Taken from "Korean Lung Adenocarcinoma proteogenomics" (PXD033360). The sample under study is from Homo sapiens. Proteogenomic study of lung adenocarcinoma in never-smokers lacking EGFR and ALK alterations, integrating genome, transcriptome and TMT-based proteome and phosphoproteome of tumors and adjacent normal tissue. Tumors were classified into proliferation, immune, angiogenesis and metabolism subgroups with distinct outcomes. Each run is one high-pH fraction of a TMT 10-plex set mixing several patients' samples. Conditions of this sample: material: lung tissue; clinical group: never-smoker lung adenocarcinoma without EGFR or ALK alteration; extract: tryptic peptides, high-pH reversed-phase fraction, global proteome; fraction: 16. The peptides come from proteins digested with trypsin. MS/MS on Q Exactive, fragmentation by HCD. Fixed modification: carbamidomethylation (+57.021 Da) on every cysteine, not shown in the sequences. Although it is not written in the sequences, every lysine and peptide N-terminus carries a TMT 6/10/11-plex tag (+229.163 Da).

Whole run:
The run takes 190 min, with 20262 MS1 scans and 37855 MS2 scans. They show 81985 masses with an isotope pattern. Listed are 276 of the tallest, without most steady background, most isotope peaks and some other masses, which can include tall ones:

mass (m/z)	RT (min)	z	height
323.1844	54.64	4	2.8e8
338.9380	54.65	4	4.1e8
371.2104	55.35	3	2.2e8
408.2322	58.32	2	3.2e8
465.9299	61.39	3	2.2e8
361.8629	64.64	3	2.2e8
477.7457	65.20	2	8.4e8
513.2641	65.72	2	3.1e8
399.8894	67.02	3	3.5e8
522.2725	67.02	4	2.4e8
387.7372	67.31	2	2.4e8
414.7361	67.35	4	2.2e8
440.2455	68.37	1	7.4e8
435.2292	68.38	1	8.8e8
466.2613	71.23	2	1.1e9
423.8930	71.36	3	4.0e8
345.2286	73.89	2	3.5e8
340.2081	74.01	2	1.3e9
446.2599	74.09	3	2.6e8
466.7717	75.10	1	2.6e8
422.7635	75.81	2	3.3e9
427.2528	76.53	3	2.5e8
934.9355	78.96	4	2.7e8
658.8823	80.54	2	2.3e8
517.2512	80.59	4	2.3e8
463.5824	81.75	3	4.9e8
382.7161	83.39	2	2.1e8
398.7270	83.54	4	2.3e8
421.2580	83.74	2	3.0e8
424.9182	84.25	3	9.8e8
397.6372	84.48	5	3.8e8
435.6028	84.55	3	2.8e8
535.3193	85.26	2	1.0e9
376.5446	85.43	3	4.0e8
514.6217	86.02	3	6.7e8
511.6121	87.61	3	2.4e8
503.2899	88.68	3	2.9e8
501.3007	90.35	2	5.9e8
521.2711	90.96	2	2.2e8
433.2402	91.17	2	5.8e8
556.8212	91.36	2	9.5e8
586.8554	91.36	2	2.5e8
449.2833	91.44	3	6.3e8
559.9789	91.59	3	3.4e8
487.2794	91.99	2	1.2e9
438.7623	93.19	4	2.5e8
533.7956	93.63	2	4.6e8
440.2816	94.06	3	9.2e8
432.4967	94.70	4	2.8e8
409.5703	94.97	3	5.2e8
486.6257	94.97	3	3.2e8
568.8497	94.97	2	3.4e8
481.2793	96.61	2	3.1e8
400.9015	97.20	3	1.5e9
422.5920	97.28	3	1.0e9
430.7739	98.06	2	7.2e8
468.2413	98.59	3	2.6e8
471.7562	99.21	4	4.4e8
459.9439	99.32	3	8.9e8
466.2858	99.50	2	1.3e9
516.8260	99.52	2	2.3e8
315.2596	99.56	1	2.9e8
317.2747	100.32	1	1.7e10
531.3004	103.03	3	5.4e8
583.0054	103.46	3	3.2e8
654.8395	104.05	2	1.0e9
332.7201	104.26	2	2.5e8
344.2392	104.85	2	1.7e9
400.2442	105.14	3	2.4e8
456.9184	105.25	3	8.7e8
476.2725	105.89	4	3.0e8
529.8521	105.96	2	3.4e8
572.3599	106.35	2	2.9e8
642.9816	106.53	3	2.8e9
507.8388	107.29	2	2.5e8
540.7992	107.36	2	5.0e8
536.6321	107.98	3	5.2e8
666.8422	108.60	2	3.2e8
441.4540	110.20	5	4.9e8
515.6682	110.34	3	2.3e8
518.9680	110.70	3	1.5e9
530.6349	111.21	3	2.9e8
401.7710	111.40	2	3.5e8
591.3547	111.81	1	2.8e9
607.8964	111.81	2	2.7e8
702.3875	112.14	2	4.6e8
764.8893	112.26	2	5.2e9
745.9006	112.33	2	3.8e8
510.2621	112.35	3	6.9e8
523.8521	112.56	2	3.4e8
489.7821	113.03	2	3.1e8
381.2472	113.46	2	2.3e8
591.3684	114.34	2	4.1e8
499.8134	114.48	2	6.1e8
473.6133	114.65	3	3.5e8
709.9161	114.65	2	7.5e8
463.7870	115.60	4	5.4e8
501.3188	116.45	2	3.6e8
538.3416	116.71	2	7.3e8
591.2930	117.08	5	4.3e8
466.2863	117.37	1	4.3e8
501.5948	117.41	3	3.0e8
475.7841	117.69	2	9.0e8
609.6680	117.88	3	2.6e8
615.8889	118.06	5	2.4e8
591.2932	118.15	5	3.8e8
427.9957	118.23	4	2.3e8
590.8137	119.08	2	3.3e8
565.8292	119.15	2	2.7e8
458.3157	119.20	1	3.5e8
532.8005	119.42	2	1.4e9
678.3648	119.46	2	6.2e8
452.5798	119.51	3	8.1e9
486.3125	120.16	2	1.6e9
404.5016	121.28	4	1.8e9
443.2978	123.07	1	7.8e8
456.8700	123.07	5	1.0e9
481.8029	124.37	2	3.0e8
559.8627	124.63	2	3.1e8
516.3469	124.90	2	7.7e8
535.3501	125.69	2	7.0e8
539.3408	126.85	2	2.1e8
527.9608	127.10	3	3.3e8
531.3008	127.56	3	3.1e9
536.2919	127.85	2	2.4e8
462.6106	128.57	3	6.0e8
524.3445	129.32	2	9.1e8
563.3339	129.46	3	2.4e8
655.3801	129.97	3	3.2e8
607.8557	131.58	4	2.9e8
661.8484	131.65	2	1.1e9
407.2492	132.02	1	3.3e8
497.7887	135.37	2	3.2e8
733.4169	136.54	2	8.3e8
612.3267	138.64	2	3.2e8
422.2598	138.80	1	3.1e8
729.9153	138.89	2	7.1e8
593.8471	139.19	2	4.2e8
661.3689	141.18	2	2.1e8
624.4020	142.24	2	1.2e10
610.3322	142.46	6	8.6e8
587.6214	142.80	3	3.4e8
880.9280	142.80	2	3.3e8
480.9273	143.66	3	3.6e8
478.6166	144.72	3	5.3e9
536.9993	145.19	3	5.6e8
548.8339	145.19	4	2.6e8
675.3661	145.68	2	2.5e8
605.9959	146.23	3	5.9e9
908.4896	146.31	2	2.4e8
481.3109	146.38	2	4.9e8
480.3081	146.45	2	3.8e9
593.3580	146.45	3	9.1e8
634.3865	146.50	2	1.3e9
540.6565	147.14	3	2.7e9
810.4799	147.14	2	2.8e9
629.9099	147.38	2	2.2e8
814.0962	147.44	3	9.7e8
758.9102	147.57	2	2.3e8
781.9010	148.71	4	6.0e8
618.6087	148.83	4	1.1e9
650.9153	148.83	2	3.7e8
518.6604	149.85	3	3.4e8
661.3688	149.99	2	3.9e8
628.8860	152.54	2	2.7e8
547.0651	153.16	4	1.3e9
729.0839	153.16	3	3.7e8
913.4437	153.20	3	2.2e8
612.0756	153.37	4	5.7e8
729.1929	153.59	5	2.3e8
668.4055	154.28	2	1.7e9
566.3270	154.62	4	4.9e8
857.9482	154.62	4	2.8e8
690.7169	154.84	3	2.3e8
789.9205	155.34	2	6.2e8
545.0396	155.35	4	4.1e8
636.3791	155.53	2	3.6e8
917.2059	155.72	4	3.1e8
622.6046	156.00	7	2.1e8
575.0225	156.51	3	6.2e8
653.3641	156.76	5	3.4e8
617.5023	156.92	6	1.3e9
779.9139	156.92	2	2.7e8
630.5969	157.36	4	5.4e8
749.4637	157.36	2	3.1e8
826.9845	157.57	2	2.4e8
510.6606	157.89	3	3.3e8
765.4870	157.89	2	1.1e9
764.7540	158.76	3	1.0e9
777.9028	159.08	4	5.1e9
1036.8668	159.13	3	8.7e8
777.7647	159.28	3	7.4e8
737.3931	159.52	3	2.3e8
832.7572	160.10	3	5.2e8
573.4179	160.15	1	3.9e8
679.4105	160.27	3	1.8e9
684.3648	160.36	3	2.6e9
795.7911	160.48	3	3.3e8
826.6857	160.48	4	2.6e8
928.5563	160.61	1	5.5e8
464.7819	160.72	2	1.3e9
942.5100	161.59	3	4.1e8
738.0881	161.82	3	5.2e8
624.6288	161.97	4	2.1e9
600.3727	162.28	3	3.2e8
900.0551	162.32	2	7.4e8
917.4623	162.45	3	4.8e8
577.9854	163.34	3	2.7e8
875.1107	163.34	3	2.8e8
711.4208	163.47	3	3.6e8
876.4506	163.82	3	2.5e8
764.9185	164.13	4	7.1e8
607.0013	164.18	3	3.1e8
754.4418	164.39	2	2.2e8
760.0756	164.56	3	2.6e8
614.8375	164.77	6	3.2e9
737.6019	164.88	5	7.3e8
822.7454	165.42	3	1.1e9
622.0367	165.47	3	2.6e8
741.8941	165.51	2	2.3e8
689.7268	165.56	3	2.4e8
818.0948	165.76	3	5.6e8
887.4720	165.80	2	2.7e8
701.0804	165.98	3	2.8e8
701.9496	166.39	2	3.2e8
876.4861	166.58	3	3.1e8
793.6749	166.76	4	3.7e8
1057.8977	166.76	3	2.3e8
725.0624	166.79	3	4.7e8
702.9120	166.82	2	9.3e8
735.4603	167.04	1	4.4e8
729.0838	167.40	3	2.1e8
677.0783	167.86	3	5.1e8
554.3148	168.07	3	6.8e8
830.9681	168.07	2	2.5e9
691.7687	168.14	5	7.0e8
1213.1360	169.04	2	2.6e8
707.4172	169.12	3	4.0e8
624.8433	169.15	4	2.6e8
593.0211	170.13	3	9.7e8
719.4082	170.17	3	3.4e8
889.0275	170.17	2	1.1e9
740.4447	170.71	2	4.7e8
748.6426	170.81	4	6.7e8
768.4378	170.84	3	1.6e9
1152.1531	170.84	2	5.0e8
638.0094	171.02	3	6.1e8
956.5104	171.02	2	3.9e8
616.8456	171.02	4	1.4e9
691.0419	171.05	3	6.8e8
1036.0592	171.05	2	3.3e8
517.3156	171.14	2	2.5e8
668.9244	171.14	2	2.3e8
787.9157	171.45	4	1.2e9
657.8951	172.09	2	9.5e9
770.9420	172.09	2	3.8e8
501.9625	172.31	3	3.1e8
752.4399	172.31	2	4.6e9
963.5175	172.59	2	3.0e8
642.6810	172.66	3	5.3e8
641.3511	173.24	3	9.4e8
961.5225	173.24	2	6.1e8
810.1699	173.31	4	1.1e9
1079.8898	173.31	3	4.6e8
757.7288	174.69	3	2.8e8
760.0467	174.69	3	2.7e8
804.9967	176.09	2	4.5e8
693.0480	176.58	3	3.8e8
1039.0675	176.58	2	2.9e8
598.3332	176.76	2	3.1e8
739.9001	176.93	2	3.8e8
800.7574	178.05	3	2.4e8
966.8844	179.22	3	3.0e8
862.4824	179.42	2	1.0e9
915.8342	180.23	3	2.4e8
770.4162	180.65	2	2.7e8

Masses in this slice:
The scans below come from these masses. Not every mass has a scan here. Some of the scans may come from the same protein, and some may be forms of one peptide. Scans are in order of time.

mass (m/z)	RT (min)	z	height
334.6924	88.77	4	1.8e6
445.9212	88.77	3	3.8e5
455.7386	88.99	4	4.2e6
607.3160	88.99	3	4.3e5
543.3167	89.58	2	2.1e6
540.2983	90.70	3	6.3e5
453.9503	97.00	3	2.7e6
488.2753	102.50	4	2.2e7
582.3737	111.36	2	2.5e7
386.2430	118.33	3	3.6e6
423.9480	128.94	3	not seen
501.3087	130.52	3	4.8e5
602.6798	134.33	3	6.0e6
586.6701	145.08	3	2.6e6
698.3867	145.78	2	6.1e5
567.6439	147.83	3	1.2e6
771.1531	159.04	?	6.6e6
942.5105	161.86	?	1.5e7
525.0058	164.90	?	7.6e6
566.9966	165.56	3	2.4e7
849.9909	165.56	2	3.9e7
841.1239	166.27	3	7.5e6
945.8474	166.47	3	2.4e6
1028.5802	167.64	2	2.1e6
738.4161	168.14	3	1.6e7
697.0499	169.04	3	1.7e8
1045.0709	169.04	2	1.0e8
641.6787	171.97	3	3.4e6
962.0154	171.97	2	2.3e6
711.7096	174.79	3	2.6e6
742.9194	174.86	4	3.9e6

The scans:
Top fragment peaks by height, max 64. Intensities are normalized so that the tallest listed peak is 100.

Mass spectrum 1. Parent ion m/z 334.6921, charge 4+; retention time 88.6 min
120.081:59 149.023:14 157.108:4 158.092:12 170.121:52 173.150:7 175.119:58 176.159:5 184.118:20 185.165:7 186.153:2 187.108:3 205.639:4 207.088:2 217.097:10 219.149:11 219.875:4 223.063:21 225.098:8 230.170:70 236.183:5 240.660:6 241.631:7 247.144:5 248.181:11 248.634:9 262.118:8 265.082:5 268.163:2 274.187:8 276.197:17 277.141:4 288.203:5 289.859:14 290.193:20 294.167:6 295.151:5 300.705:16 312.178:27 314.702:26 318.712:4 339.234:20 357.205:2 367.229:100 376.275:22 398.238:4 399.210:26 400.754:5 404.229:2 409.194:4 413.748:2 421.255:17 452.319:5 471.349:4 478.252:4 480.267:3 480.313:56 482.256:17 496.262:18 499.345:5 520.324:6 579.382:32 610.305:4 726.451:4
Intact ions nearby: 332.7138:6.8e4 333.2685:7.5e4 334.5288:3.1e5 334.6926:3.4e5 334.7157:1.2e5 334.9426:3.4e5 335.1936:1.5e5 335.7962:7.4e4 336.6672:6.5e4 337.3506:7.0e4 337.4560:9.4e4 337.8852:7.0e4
Candidate peptides:
1. HLVFNPSHR [99%]
What each peak is: 120.08: imm(F); 157.11: y1-H2O; 158.09: y1-NH3; 175.12: y1; 184.12: b1++; 207.09: internal-SH-H2O; 219.15: internal-VF-CO; 225.10: internal-SH; 230.17: tag ion; 240.66: b2++; 247.14: internal-VF; 248.63: y4++; 262.12: internal-FN; 290.19: b3++; 294.17: y2-H2O; 295.15: y2-NH3; 312.18: y2; 339.23: a1; 367.23: b1; 399.21: y3; 452.32: a2; 478.25: y4-H2O; 480.31: b2; 496.26: y4; 579.38: b3; 610.31: y5; 726.45: b4

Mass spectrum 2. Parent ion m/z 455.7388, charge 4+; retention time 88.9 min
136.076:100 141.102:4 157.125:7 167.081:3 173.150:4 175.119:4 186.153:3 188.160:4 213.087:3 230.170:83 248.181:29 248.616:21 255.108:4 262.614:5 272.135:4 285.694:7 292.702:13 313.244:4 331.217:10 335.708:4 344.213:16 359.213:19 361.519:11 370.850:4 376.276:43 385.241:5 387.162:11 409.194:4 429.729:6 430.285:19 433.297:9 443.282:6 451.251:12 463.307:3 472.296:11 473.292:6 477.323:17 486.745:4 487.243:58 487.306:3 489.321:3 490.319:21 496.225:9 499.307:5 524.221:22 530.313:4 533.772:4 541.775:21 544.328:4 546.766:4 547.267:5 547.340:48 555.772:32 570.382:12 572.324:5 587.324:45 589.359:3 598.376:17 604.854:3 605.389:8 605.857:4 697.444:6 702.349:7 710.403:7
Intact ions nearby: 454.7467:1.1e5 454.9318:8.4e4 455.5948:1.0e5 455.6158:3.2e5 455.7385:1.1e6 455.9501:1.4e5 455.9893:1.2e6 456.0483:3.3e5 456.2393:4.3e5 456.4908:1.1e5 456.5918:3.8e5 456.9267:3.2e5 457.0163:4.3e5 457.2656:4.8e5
Candidate peptides:
1. ELDDRDHYGNK [99%]
What each peak is: 136.08: imm(Y); 230.17: tag ion; 272.14: internal-DR; 331.22: a1; 359.21: b1; 370.85: b7+++; 376.28: y1; 387.16: internal-DDR; 409.19: internal-RDH; 429.73: b5++; 472.30: b2; 473.29: y2-NH3; 487.24: b6++; 490.32: y2; 524.22: internal-DRDH; 530.31: y3-NH3; 546.77: b7-H2O++; 547.27: b7-H2O++ isotope; 547.34: y3; 555.77: b7++; 587.32: b3; 702.35: b4; 710.40: y4

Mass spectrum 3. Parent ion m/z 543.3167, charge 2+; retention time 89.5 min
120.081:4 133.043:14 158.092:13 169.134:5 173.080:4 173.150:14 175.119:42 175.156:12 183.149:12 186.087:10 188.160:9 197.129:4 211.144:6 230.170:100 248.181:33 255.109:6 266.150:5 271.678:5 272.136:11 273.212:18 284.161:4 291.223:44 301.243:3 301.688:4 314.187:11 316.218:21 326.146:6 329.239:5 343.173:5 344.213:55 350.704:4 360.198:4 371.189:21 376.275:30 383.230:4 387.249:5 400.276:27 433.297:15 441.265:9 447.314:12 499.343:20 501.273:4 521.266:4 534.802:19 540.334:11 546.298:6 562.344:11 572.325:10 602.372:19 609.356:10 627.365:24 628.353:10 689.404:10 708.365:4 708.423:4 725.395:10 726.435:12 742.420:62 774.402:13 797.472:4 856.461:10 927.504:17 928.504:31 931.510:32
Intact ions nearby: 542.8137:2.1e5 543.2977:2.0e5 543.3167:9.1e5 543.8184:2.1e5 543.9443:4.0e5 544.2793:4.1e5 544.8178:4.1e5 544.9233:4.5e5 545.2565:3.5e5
Candidate peptides:
1. NPVSVANR [99%]
What each peak is: 158.09: y1-NH3; 175.12: y1; 230.17: tag ion; 266.15: internal-PVS-H2O; 272.14: y2-NH3; 284.16: internal-PVS; 316.22: a1; 343.17: y3-NH3; 344.21: b1; 360.20: y3; 383.23: internal-PVSV; 441.27: b2; 534.80: precursor-NH3++; 540.33: b3; 546.30: y5; 609.36: b4-H2O; 627.37: b4; 708.42: b5-H2O; 725.40: y7-NH3; 726.44: b5; 742.42: y7; 797.47: b6

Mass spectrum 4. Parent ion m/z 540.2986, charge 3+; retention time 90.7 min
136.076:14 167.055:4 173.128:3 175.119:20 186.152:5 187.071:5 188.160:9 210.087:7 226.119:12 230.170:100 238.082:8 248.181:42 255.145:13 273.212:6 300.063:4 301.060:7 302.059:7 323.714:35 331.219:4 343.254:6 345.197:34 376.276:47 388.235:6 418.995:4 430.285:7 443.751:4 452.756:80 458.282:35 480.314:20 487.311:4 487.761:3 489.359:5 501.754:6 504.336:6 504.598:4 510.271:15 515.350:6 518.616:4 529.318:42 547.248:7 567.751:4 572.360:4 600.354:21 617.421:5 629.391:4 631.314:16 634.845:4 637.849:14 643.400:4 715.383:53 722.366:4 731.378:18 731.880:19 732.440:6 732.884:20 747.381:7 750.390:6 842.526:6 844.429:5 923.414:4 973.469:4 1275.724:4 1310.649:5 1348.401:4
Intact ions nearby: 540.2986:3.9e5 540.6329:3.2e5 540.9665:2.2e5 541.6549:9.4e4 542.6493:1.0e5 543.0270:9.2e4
Candidate peptides:
1. DIAAN(+0.98)EENRK [99%]
What each peak is: 187.07: internal-AN(+0.98); 230.17: tag ion; 323.71: y3++; 345.20: b1; 376.28: y1; 388.24: y4++; 430.29: a2; 443.75: y5-H2O++; 452.76: y5++; 458.28: b2; 501.75: y6-NH3++; 510.27: y6++; 515.35: y2-NH3; 529.32: b3; 572.36: a4; 600.35: b4; 629.39: y3-NH3; 637.85: y9++; 715.38: b5; 844.43: b6; 973.47: b7

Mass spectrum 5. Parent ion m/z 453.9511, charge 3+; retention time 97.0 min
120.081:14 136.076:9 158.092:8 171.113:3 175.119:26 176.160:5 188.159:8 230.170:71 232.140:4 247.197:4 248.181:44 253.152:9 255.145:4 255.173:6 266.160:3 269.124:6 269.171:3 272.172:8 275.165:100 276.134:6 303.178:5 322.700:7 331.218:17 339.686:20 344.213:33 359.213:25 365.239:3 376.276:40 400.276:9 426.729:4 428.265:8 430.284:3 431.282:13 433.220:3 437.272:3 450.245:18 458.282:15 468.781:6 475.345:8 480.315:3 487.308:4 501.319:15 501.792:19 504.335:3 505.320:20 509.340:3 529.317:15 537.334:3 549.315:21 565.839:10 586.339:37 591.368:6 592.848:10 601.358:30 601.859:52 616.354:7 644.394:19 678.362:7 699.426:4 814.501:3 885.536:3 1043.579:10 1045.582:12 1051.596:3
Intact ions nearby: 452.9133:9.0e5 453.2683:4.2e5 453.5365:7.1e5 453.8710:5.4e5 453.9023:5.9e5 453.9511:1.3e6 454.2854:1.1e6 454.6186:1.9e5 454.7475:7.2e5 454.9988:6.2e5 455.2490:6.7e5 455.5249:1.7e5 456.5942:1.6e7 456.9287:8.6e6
Candidate peptides:
1. EVAGLREK [98%]
What each peak is: 230.17: tag ion; 322.70: y3-NH3++; 359.21: b1; 376.28: y1; 428.27: b6++; 430.28: a2; 458.28: b2; 487.31: y2-H2O; 501.32: y7++; 505.32: y2; 529.32: b3; 586.34: b4; 644.39: y3-NH3; 699.43: b5; 814.50: y5-NH3; 885.54: y6-NH3

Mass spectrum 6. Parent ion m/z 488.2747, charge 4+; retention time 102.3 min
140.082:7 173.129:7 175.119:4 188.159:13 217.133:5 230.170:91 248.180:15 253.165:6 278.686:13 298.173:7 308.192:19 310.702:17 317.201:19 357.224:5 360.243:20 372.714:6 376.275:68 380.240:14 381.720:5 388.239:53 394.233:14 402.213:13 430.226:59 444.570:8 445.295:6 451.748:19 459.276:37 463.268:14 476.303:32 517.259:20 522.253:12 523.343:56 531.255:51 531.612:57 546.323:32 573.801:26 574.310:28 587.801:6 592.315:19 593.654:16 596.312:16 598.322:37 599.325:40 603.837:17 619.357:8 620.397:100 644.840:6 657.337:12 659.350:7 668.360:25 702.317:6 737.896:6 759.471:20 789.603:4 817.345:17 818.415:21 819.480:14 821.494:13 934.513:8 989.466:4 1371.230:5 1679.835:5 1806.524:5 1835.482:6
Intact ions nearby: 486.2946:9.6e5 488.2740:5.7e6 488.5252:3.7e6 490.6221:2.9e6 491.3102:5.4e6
Candidate peptides:
1. SAAREDDSIRPFK [99%]
What each peak is: 230.17: tag ion; 308.19: b4++; 310.70: y3++; 317.20: b1; 357.22: internal-SIR; 360.24: a2; 372.71: b5++; 376.28: y1; 380.24: y4-NH3++; 388.24: b2; 430.23: b6++; 445.30: y5++; 459.28: b3; 522.25: b8-H2O++; 523.34: y2; 531.26: b8++; 546.32: y7++; 587.80: b9++; 603.84: y8++; 620.40: y3; 657.34: b10-NH3++; 659.35: y9-H2O++; 668.36: y9++; 737.90: y10-NH3++; 759.47: y4-NH3

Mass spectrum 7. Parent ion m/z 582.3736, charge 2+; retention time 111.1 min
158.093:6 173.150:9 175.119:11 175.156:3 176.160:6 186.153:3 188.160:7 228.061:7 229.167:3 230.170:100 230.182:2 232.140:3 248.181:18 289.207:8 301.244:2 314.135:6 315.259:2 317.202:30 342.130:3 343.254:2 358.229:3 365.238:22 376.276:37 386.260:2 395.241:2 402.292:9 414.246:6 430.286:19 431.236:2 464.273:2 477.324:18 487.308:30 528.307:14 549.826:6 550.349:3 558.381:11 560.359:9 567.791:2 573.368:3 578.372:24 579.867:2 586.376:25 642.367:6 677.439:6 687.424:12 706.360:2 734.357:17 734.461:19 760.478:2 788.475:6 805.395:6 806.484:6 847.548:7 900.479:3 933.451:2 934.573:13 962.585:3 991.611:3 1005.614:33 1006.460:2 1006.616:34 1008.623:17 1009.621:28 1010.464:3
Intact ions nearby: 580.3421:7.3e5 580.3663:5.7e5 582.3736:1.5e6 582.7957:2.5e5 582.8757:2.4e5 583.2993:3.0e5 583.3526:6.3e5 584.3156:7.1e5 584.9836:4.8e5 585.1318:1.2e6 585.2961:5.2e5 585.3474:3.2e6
Candidate peptides:
1. SLGVTTK [99%]
What each peak is: 230.17: tag ion; 289.21: a1; 317.20: b1; 376.28: y1; 402.29: a2; 430.29: b2; 477.32: y2; 487.31: b3; 558.38: a4; 560.36: y3-H2O; 573.37: precursor-H2O++; 578.37: y3; 586.38: b4; 677.44: y4; 687.42: b5; 734.46: y5; 760.48: a6; 788.48: b6; 847.55: y6

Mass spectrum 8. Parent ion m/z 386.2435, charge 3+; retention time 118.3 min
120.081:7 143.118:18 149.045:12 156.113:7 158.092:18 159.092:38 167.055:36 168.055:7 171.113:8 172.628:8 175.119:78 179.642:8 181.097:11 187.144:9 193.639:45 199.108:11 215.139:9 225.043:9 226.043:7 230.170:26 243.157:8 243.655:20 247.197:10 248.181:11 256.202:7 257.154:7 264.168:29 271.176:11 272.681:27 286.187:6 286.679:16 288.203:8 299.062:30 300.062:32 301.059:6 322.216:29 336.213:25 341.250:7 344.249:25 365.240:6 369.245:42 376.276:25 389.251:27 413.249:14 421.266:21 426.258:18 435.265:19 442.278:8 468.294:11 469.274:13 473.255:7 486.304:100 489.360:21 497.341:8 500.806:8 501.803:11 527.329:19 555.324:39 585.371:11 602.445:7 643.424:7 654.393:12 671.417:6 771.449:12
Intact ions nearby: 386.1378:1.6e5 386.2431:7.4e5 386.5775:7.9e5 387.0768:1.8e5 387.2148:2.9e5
Candidate peptides:
1. RWVPTLR [99%]
What each peak is: 158.09: y1-NH3; 159.09: imm(W); 171.11: internal-PT-CO; 175.12: y1; 181.10: internal-PT-H2O; 187.14: internal-TL-CO; 193.64: b1++; 199.11: internal-PT; 215.14: internal-TL; 230.17: tag ion; 243.66: y4++; 271.18: y2-NH3; 286.68: b2++; 288.20: y2; 336.21: b3++; 389.25: y3; 426.26: b5-H2O++; 435.27: b5++; 468.29: y4-H2O; 469.27: y4-NH3; 486.30: y4; 555.32: b2-NH3; 585.37: y5; 643.42: a3; 654.39: b3-NH3; 671.42: b3; 771.45: y6

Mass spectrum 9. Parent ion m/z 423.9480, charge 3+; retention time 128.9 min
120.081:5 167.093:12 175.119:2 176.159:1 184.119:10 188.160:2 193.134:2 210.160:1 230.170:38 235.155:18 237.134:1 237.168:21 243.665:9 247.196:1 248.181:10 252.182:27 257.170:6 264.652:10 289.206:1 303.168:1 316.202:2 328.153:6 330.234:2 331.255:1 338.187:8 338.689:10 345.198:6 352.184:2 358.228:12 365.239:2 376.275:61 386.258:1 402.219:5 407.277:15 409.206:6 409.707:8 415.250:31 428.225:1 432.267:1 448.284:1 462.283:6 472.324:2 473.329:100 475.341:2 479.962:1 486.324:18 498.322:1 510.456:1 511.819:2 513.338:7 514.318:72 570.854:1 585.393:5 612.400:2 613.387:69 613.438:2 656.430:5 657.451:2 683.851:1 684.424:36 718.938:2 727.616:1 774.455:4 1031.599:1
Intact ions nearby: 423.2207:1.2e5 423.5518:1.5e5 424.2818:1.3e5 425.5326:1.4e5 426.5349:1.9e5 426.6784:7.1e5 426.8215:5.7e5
Candidate peptides:
1. QGVVALPK [99%]
What each peak is: 230.17: tag ion; 237.17: y2++; 330.23: a1; 358.23: b1; 376.28: y1; 415.25: b2; 473.33: y2; 486.32: a3; 514.32: b3; 585.39: a4; 613.39: b4; 656.43: a5; 657.45: y4; 684.42: b5

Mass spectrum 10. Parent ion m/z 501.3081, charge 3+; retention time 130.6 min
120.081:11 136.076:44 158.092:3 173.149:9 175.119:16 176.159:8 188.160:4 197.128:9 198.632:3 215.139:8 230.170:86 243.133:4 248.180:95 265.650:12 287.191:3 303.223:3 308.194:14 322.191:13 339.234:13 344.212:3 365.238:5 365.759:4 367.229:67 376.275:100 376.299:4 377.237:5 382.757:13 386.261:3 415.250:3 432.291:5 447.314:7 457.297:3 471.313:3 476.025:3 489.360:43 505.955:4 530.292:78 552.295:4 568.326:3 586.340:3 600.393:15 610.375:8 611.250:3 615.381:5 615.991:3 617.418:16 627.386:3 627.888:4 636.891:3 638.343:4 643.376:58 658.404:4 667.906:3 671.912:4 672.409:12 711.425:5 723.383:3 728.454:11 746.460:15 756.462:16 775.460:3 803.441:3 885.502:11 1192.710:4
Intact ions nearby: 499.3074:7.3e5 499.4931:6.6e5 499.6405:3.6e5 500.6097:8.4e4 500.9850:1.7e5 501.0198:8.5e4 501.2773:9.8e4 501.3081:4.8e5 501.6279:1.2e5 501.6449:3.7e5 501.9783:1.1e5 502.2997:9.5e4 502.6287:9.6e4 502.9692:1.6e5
Candidate peptides:
1. HYLLEQIK [99%]
What each peak is: 136.08: imm(Y); 215.14: internal-LE-CO; 230.17: tag ion; 243.13: internal-LE; 265.65: b2++; 322.19: b3++; 339.23: a1; 367.23: b1; 376.28: y1; 489.36: y2; 530.29: b2; 600.39: y3-NH3; 615.38: a3; 617.42: y3; 643.38: b3; 728.45: y4-H2O; 746.46: y4; 756.46: b4; 885.50: b5

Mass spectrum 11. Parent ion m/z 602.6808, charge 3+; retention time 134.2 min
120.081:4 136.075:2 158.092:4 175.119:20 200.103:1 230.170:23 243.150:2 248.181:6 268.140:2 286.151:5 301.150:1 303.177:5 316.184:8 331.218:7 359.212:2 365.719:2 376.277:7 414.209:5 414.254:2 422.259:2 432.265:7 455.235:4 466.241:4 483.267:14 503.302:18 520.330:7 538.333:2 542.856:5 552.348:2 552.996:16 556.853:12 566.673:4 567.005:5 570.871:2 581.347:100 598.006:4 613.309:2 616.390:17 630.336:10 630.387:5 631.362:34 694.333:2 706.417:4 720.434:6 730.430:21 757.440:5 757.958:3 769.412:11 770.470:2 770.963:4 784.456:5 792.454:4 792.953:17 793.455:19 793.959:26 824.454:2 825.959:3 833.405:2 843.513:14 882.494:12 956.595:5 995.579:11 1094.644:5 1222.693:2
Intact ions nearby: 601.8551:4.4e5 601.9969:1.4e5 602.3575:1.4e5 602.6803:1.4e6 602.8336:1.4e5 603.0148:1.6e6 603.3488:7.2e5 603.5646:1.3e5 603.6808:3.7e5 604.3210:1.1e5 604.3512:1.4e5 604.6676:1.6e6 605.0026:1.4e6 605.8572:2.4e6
Candidate peptides:
1. TTAQVLIRFPM(+15.99)QR [99%]
What each peak is: 120.08: imm(F); 158.09: y1-NH3; 175.12: y1; 230.17: tag ion; 286.15: y2-NH3; 301.15: internal-TAQ; 303.18: y2; 331.22: b1; 414.25: b2-H2O; 432.27: b2; 483.27: y4-CH4SO; 503.30: b3; 556.85: b8++; 581.35: precursor-CH4SO+++; 630.34: y5-CH4SO; 630.39: b9++; 631.36: b4; 694.33: y5; 730.43: b5; 833.41: y6-NH3; 843.51: b6; 956.60: b7

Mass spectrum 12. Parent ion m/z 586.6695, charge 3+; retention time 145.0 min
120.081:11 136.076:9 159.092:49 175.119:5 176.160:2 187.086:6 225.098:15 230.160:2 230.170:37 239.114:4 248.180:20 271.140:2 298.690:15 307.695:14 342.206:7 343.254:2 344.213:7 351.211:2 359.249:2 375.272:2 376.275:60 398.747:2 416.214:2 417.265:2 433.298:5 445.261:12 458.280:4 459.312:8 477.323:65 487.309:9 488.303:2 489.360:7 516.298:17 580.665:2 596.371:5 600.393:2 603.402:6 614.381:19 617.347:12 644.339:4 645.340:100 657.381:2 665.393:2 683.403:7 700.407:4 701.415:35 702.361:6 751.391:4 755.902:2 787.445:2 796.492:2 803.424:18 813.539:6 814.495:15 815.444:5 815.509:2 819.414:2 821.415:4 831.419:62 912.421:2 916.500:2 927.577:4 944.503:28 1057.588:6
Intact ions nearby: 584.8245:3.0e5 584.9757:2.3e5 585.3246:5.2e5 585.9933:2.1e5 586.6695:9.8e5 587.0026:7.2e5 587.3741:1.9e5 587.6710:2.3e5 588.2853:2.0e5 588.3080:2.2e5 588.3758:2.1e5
Candidate peptides:
1. NTAEWLLSHTK [99%]
What each peak is: 159.09: imm(W); 225.10: internal-SH; 230.16: y2-H2O++; 230.17: tag ion; 239.11: internal-HT; 298.69: y3-H2O++; 307.70: y3++; 342.21: y4-H2O++; 344.21: b1; 351.21: y4++; 359.25: y1-NH3; 376.28: y1; 398.75: y5-H2O++; 417.27: a2; 445.26: b2; 459.31: y2-H2O; 477.32: y2; 488.30: a3; 516.30: b3; 580.67: precursor-H2O+++; 596.37: y3-H2O; 614.38: y3; 617.35: a4; 645.34: b4; 683.40: y4-H2O; 701.42: y4; 796.49: y5-H2O; 803.42: a5; 814.50: y5; 831.42: b5; 927.58: y6; 944.50: b6; 1057.59: b7

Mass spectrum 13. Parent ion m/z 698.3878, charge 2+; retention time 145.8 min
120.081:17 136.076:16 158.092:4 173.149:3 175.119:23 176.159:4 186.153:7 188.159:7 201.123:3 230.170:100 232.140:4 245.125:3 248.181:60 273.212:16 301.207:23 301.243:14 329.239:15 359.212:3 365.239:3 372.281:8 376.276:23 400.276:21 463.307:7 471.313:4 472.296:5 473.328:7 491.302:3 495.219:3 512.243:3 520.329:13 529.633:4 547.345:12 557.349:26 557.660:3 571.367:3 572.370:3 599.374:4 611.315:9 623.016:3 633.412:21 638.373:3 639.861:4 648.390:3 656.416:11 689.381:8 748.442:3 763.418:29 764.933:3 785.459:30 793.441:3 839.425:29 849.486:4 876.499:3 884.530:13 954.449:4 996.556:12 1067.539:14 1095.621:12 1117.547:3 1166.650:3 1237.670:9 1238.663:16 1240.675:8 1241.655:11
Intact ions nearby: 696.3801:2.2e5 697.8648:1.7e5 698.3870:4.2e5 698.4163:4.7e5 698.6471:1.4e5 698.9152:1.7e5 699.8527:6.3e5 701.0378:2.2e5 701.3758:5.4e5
Candidate peptides:
1. VLDVEVYSSR [99%]
What each peak is: 136.08: imm(Y); 158.09: y1-NH3; 175.12: y1; 230.17: tag ion; 245.13: y2-NH3; 301.24: a1; 329.24: b1; 495.22: y4-NH3; 512.24: y4; 557.35: b3; 611.32: y5; 656.42: b4; 689.38: precursor-H2O++; 785.46: b5; 839.43: y7; 884.53: b6; 954.45: y8; 1067.54: y9

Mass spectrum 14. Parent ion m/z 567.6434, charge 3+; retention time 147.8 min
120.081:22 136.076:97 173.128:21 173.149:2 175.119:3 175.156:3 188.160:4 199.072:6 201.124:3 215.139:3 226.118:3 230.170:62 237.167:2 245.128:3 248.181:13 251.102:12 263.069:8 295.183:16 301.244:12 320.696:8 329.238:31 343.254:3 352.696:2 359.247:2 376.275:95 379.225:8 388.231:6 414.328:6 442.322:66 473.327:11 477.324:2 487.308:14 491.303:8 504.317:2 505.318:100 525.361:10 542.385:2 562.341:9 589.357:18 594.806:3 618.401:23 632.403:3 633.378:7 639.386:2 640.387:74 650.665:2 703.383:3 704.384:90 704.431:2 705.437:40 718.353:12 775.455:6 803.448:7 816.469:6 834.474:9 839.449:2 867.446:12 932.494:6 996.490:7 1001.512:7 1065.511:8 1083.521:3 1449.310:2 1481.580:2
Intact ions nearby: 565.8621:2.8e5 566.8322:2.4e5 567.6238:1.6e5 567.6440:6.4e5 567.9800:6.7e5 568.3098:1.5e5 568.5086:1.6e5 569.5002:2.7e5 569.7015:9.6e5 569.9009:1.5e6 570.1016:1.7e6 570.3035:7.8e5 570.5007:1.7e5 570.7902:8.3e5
Candidate peptides:
1. VIM(+15.99)DYESLEK [99%]
What each peak is: 136.08: imm(Y); 173.13: internal-SL-CO; 201.12: internal-SL; 230.17: tag ion; 263.07: internal-M(+15.99)D; 301.24: a1; 329.24: b1; 359.25: y1-NH3; 376.28: y1; 414.33: a2; 442.32: b2; 487.31: y2-H2O; 505.32: y2; 525.36: b3-CH4SO; 589.36: b3; 618.40: y3; 640.39: b4-CH4SO; 704.38: b4; 705.44: y4; 803.45: b5-CH4SO; 816.47: y5-H2O; 834.47: y5; 839.45: a5; 867.45: b5; 932.49: b6-CH4SO; 996.49: b6; 1065.51: b7-H2O; 1083.52: b7

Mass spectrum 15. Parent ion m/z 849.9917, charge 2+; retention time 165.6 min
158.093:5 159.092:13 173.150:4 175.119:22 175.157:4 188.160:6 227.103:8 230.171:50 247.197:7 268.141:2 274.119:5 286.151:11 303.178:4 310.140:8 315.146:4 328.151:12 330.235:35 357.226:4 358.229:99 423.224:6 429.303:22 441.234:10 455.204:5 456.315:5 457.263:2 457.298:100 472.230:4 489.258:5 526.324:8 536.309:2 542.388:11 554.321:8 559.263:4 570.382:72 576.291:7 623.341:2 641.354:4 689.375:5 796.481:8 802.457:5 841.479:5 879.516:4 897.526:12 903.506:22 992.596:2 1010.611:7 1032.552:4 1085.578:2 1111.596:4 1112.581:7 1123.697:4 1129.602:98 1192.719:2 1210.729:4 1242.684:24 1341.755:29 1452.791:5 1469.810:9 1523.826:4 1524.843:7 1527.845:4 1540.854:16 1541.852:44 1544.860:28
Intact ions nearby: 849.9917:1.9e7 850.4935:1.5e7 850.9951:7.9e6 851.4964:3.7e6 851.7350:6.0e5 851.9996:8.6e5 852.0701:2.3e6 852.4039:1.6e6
Candidate peptides:
1. QVIPETLLSWQR [99%]
What each peak is: 158.09: y1-NH3; 159.09: imm(W); 175.12: y1; 227.10: internal-PE; 230.17: tag ion; 274.12: internal-SW; 286.15: y2-NH3; 303.18: y2; 310.14: internal-PET-H2O; 315.15: internal-WQ; 328.15: internal-PET; 330.24: a1; 358.23: b1; 429.30: a2; 441.23: internal-IPET; 457.26: internal-ETLL; 457.30: b2; 472.23: y3-NH3; 489.26: y3; 542.39: a3; 554.32: internal-PETLL; 559.26: y4-NH3; 570.38: b3; 576.29: y4; 641.35: internal-PETLLS; 689.38: y5; 796.48: b5; 802.46: y6; 841.48: precursor-NH3++; 879.52: b6-H2O; 897.53: b6; 903.51: y7; 992.60: b7-H2O; 1010.61: b7; 1032.55: y8; 1111.60: y9-H2O; 1112.58: y9-NH3; 1123.70: b8; 1129.60: y9; 1192.72: b9-H2O; 1210.73: b9; 1242.68: y10; 1341.76: y11

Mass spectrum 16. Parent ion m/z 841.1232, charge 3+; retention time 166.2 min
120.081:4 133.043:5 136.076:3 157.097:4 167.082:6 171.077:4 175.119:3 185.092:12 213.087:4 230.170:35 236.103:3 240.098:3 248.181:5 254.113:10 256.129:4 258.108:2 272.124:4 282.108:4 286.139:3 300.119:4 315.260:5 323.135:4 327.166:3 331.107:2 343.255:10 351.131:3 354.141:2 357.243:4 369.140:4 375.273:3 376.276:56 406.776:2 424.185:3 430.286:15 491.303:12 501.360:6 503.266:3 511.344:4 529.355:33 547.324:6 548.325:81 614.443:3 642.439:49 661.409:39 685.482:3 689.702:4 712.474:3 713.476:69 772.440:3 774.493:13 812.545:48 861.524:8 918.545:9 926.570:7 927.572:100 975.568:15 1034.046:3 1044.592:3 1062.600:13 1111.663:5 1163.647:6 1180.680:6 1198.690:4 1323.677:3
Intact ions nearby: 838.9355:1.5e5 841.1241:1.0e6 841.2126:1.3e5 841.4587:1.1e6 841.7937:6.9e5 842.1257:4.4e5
Candidate peptides:
1. LSVLAVDPSSCTSGGSLLGDK [99%]
What each peak is: 133.04: imm(C(cam)); 157.10: internal-PS-CO; 167.08: internal-PS-H2O; 185.09: internal-PS; 213.09: internal-DP; 230.17: tag ion; 254.11: internal-PSS-H2O; 272.12: internal-PSS; 282.11: internal-DPS-H2O; 286.14: internal-AVD; 300.12: internal-DPS; 315.26: a1; 343.26: b1; 376.28: y1; 430.29: b2; 491.30: y2; 501.36: a3; 511.34: b3-H2O; 529.36: b3; 548.33: y3; 614.44: a4; 642.44: b4; 661.41: y4; 685.48: a5; 713.48: b5; 774.49: y5; 812.55: b6; 861.52: y6; 918.55: y7; 927.57: b7; 975.57: y8; 1044.59: y9-H2O; 1062.60: y9; 1111.66: b9; 1163.65: y10; 1180.68: b10-H2O; 1198.69: b10; 1323.68: y11

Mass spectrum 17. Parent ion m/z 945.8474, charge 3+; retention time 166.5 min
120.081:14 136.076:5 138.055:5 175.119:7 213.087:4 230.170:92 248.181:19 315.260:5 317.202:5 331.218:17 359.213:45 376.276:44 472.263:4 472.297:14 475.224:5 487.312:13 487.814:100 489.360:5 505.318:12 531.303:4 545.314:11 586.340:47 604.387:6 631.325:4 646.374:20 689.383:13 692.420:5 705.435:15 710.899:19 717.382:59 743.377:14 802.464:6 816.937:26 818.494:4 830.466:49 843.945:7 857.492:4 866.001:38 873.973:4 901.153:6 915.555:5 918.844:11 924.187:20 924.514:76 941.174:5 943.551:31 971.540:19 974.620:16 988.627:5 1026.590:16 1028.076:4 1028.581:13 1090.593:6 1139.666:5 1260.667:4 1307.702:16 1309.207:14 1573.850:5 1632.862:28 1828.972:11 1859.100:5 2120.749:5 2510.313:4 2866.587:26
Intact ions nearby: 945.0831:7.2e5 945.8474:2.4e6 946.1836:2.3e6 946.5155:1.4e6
Candidate peptides:
1. ELNMIIM(+15.99)LPDETTDLRTVEK [99%]
What each peak is: 213.09: internal-PD; 230.17: tag ion; 331.22: a1; 359.21: b1; 376.28: y1; 472.26: internal-LNMI; 472.30: b2; 487.31: y2-H2O; 487.81: y6++; 505.32: y2; 586.34: b3; 604.39: y3; 646.37: y9++; 689.38: a4; 705.44: y4; 710.90: y10++; 717.38: b4; 816.94: y12++; 830.47: b5; 915.56: a6; 924.51: precursor-CH4SO+++; 943.55: b6; 974.62: y6; 1026.59: b7-CH4SO; 1090.59: b7; 1139.67: b8-CH4SO; 1632.86: y12

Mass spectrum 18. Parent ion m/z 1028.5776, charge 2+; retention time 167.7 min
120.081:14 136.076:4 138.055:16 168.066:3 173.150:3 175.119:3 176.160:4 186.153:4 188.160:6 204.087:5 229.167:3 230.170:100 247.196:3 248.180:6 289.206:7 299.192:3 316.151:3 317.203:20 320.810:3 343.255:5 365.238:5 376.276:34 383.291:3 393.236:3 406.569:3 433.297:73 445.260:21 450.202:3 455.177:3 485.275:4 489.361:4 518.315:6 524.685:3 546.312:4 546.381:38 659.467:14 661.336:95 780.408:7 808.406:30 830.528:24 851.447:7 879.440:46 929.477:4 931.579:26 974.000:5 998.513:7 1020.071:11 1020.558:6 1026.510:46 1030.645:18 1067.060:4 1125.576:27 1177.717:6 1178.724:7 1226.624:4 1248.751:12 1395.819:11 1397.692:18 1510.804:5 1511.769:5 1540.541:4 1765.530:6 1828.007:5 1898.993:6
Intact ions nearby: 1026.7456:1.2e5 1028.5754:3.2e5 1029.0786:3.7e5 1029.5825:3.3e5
Candidate peptides:
1. SQTDFAFVTGNLIGK [99%]
What each peak is: 120.08: imm(F); 230.17: tag ion; 289.21: a1; 317.20: b1; 376.28: y1; 433.30: y2; 445.26: b2; 518.32: a3; 546.31: b3; 546.38: y3; 659.47: y4; 661.34: b4; 780.41: a5; 808.41: b5; 830.53: y6; 851.45: a6; 879.44: b6; 931.58: y7; 998.51: a7; 1020.07: precursor-NH3++; 1026.51: b7; 1030.65: y8; 1125.58: b8; 1177.72: y9; 1178.72: y9 isotope; 1226.62: b9; 1248.75: y10; 1395.82: y11; 1397.69: b11

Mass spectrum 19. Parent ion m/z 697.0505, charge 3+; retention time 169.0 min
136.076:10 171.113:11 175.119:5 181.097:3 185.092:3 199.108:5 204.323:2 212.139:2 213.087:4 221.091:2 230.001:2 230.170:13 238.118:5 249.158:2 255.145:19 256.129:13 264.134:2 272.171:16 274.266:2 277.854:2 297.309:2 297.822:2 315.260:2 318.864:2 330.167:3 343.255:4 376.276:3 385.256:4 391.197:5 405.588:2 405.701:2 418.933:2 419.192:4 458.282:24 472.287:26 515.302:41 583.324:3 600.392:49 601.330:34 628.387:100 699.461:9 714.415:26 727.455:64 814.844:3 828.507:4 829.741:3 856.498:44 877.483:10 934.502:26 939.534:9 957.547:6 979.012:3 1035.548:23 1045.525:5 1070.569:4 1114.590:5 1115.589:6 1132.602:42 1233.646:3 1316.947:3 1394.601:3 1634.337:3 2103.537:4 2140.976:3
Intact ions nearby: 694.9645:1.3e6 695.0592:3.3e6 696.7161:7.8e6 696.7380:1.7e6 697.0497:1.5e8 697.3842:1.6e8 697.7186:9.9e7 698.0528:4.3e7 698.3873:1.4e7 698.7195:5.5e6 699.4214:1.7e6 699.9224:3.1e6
Candidate peptides:
1. LDGLVETPTGYIESLPR [99%]
What each peak is: 136.08: imm(Y); 171.11: internal-GL; 175.12: y1; 181.10: internal-TP-H2O; 199.11: internal-TP; 221.09: internal-GY; 230.17: tag ion; 238.12: internal-PTG-H2O; 255.15: y2-NH3; 256.13: internal-PTG; 272.17: y2; 315.26: a1; 330.17: internal-VET; 343.26: b1; 385.26: y3; 419.19: internal-PTGY; 458.28: b2; 472.29: y4; 515.30: b3; 583.32: y5-H2O; 600.39: a4; 601.33: y5; 628.39: b4; 699.46: a5; 714.42: y6; 727.46: b5; 828.51: a6; 856.50: b6; 877.48: y7; 934.50: y8; 939.53: b7-H2O; 957.55: b7; 1035.55: y9; 1114.59: y10-H2O; 1115.59: y10-H2O isotope; 1132.60: y10; 1233.65: y11

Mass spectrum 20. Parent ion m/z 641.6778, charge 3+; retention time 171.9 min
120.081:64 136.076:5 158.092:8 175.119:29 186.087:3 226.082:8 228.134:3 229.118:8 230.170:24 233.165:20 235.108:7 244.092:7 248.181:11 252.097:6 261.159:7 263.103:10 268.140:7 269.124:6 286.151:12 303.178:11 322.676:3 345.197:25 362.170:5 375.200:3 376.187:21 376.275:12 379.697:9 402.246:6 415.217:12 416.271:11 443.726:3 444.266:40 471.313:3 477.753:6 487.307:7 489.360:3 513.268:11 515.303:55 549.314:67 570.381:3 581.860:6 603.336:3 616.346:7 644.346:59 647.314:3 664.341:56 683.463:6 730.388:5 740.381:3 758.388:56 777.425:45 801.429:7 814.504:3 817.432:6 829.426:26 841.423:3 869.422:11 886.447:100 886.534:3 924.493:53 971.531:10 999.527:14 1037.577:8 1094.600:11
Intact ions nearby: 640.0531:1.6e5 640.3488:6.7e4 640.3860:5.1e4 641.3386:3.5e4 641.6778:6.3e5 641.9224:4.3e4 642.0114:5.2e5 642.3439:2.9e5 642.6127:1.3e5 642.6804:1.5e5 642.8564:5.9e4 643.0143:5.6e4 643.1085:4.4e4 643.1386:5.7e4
Candidate peptides:
1. DVAENAGLFIDFVQR [99%]
What each peak is: 120.08: imm(F); 158.09: y1-NH3; 175.12: y1; 186.09: internal-NA; 226.08: internal-EN-H2O; 228.13: internal-VQ; 229.12: internal-ID; 230.17: tag ion; 233.17: internal-LF-CO; 235.11: internal-DF-CO; 244.09: internal-EN; 261.16: internal-LF; 263.10: internal-DF; 286.15: y2-NH3; 303.18: y2; 345.20: b1; 362.17: internal-DFV; 375.20: internal-FVQ; 376.19: internal-FID; 402.25: y3; 416.27: a2; 444.27: b2; 487.31: a3; 515.30: b3; 549.31: y4; 616.35: a4; 644.35: b4; 647.31: y5-NH3; 664.34: y5; 730.39: a5; 740.38: y13++; 758.39: b5; 777.43: y6; 801.43: a6; 829.43: b6; 869.42: b7-NH3; 886.45: b7; 924.49: y7; 971.53: a8; 999.53: b8; 1037.58: y8; 1094.60: y9

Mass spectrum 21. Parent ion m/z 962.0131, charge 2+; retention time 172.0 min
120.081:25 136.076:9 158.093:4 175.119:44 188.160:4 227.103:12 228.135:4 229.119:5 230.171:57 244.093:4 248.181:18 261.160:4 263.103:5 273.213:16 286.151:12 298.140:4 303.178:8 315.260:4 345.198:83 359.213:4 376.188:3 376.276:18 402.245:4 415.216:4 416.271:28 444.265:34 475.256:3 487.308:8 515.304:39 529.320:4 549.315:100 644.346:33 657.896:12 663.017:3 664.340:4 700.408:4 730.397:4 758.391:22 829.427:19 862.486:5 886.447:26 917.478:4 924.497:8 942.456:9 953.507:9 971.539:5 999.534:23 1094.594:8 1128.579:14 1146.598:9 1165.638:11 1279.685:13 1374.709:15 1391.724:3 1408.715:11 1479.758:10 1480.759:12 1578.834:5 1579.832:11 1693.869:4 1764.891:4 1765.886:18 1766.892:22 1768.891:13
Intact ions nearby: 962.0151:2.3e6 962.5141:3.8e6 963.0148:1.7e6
Same neutral mass as scan 20, at another charge and at about the same time. The peaks in common include that scan's b8, y1, y2, y3, y4, y5, y7 and y9.
Candidate peptides:
1. DVAENAGLFIDFVQR [99%]
What each peak is: 120.08: imm(F); 158.09: y1-NH3; 175.12: y1; 228.14: internal-VQ; 229.12: internal-ID; 230.17: tag ion; 244.09: internal-EN; 261.16: internal-LF; 263.10: internal-DF; 286.15: y2-NH3; 303.18: y2; 345.20: b1; 376.19: internal-FID; 402.25: y3; 416.27: a2; 444.27: b2; 475.26: internal-IDFV; 487.31: a3; 515.30: b3; 549.32: y4; 644.35: b4; 664.34: y5; 730.40: a5; 758.39: b5; 829.43: b6; 886.45: b7; 924.50: y7; 953.51: precursor-NH3++; 971.54: a8; 999.53: b8; 1094.59: y9; 1128.58: b9-H2O; 1146.60: b9; 1165.64: y10; 1279.69: y11; 1374.71: b11; 1408.72: y12; 1479.76: y13; 1480.76: y13 isotope; 1578.83: y14

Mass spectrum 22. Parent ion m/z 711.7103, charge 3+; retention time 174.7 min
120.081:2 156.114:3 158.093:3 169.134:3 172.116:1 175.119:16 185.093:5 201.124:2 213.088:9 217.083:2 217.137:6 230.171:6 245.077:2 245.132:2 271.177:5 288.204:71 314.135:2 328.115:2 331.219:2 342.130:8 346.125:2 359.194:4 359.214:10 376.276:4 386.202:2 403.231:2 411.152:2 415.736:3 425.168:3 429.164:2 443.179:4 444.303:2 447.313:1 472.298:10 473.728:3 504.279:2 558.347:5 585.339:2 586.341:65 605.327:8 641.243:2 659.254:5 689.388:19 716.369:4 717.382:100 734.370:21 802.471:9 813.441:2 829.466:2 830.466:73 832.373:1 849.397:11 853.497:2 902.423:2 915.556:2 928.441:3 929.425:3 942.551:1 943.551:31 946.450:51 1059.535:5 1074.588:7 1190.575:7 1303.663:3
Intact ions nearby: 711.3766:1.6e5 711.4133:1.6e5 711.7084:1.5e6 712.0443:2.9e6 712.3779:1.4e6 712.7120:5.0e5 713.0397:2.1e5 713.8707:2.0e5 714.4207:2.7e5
Compared with scan 17, this peptide measures about 702.41 Da lighter. The peaks in common include scan 17's b1, b2, b3, b4, b5 and b6.
Candidate peptides:
1. ELNMIIMLPDETTDLR [99%]
What each peak is: 158.09: y1-NH3; 175.12: y1; 185.09: internal-PD-CO; 213.09: internal-PD; 217.08: internal-TD; 217.14: internal-MI-CO; 230.17: tag ion; 245.08: internal-DE; 245.13: internal-MI; 271.18: y2-NH3; 288.20: y2; 328.12: internal-DET-H2O; 331.22: a1; 342.13: internal-PDE; 346.13: internal-DET; 359.21: b1; 386.20: y3-NH3; 403.23: y3; 443.18: internal-PDET; 444.30: a2; 472.30: b2; 473.73: y8++; 504.28: y4; 558.35: a3; 586.34: b3; 605.33: y5; 659.25: internal-PDETTD; 689.39: a4; 717.38: b4; 734.37: y6; 802.47: a5; 813.44: b5-NH3; 830.47: b5; 832.37: y7-NH3; 849.40: y7; 915.56: a6; 928.44: y8-H2O; 929.43: y8-NH3; 943.55: b6; 946.45: y8; 1059.54: y9; 1074.59: b7; 1190.58: y10; 1303.66: y11

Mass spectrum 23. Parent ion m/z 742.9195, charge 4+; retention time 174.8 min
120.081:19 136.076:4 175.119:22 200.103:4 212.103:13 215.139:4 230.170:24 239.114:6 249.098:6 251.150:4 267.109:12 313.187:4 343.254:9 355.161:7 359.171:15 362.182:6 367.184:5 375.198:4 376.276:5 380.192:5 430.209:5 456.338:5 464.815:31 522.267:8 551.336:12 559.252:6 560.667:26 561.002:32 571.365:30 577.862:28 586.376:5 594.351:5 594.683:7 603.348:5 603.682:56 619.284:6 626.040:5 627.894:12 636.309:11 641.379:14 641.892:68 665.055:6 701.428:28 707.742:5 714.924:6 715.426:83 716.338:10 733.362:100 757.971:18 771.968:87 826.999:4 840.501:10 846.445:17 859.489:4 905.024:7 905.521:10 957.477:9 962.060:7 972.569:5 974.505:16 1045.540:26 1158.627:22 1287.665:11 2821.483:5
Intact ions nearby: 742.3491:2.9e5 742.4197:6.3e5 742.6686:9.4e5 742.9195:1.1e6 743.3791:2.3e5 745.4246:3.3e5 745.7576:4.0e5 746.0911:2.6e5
Candidate peptides:
1. LLDKPEQFLHELAQIPNFAER as its M+2 isotope [99%]
What each peak is: 120.08: imm(F); 175.12: y1; 200.10: internal-AQ; 212.10: internal-PN; 230.17: tag ion; 239.11: internal-HE-CO; 249.10: internal-HE-H2O; 251.15: internal-LH; 267.11: internal-HE; 313.19: internal-LAQ; 343.25: b1; 355.16: internal-PEQ; 359.17: internal-PNF; 362.18: internal-LHE-H2O; 367.18: y6++; 375.20: y3; 380.19: internal-LHE; 430.21: internal-PNFA; 456.34: b2; 464.82: b4++; 522.27: y4; 559.25: internal-PNFAE; 560.67: b10+++; 561.00: b10+++ isotope; 571.37: b3; 577.86: b6++; 586.38: internal-LDK; 603.68: b11+++; 619.28: y5-NH3; 636.31: y5; 641.38: b12+++; 641.89: b7++; 665.06: b13+++; 707.74: b14+++; 715.43: b8++; 716.34: y6-NH3; 733.36: y6; 771.97: b9++; 840.50: b10++; 846.45: y7; 905.02: b11++; 905.52: b11++ isotope; 957.48: y8-NH3; 974.51: y8; 1045.54: y9; 1158.63: y10; 1287.67: y11

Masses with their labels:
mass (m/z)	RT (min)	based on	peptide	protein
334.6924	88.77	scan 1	HLVFNPSHR	POGZ
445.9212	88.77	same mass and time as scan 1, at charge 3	HLVFNPSHR	POGZ
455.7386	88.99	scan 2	ELDDRDHYGNK	POLR2B
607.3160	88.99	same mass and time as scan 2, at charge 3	ELDDRDHYGNK	POLR2B
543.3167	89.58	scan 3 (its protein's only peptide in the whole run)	NPVSVANR	TASP1 (rests on one peptide)
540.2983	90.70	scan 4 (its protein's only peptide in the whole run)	DIAAN(+0.98)EENRK	SH3BGRL (rests on one peptide)
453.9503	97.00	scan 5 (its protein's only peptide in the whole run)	EVAGLREK	TUFT1 (rests on one peptide)
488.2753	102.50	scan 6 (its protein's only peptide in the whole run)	SAAREDDSIRPFK	EPHX1 (rests on one peptide)
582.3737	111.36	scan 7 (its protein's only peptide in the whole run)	SLGVTTK	LYPLAL1 (rests on one peptide)
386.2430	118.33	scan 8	RWVPTLR	SMARCA5
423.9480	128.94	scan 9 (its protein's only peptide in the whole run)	QGVVALPK	DYM (rests on one peptide)
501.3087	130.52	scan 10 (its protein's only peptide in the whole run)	HYLLEQIK	ERMP1 (rests on one peptide)
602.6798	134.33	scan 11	TTAQVLIRFPM(+15.99)QR	AKR1B1
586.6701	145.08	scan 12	NTAEWLLSHTK	PNP
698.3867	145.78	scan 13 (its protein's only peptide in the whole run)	VLDVEVYSSR	POMGNT1 (rests on one peptide)
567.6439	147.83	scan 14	VIM(+15.99)DYESLEK	PNP
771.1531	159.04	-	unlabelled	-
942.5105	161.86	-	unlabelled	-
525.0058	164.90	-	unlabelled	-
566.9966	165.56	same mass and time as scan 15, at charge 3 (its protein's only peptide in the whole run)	QVIPETLLSWQR	PLBD1 (rests on one peptide)
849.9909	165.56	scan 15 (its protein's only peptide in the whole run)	QVIPETLLSWQR	PLBD1 (rests on one peptide)
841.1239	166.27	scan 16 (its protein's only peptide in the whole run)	LSVLAVDPSSCTSGGSLLGDK	MMAA (rests on one peptide)
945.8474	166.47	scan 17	ELNMIIM(+15.99)LPDETTDLRTVEK	SERPINB6
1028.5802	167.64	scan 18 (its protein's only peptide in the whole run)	SQTDFAFVTGNLIGK	PAFAH2 (rests on one peptide)
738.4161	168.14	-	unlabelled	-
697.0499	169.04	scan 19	LDGLVETPTGYIESLPR	NAP1L1
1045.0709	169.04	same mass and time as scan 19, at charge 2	LDGLVETPTGYIESLPR	NAP1L1
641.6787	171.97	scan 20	DVAENAGLFIDFVQR	POGZ
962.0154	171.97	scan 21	DVAENAGLFIDFVQR	POGZ
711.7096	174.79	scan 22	ELNMIIMLPDETTDLR	SERPINB6
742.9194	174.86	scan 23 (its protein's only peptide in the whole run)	LLDKPEQFLHELAQIPNFAER as its M+2 isotope	FMN1 (rests on one peptide)

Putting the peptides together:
- Scans 1, 20 and 21: 2 peptides of Pogo transposable element with ZNF domain (POGZ, Q7Z3K3). These scans cover residues 833-841 and 1096-1110 of its 1410 residues.
- Scans 12 and 14: 2 peptides of Purine nucleoside phosphorylase (PNP, P00491). These scans cover residues 12-22 and 245-254 of its 289 residues.
- Scans 17 and 22: 2 peptides of Serpin B6 (SERPINB6, P35237). These scans cover residues 227-246 of its 376 residues.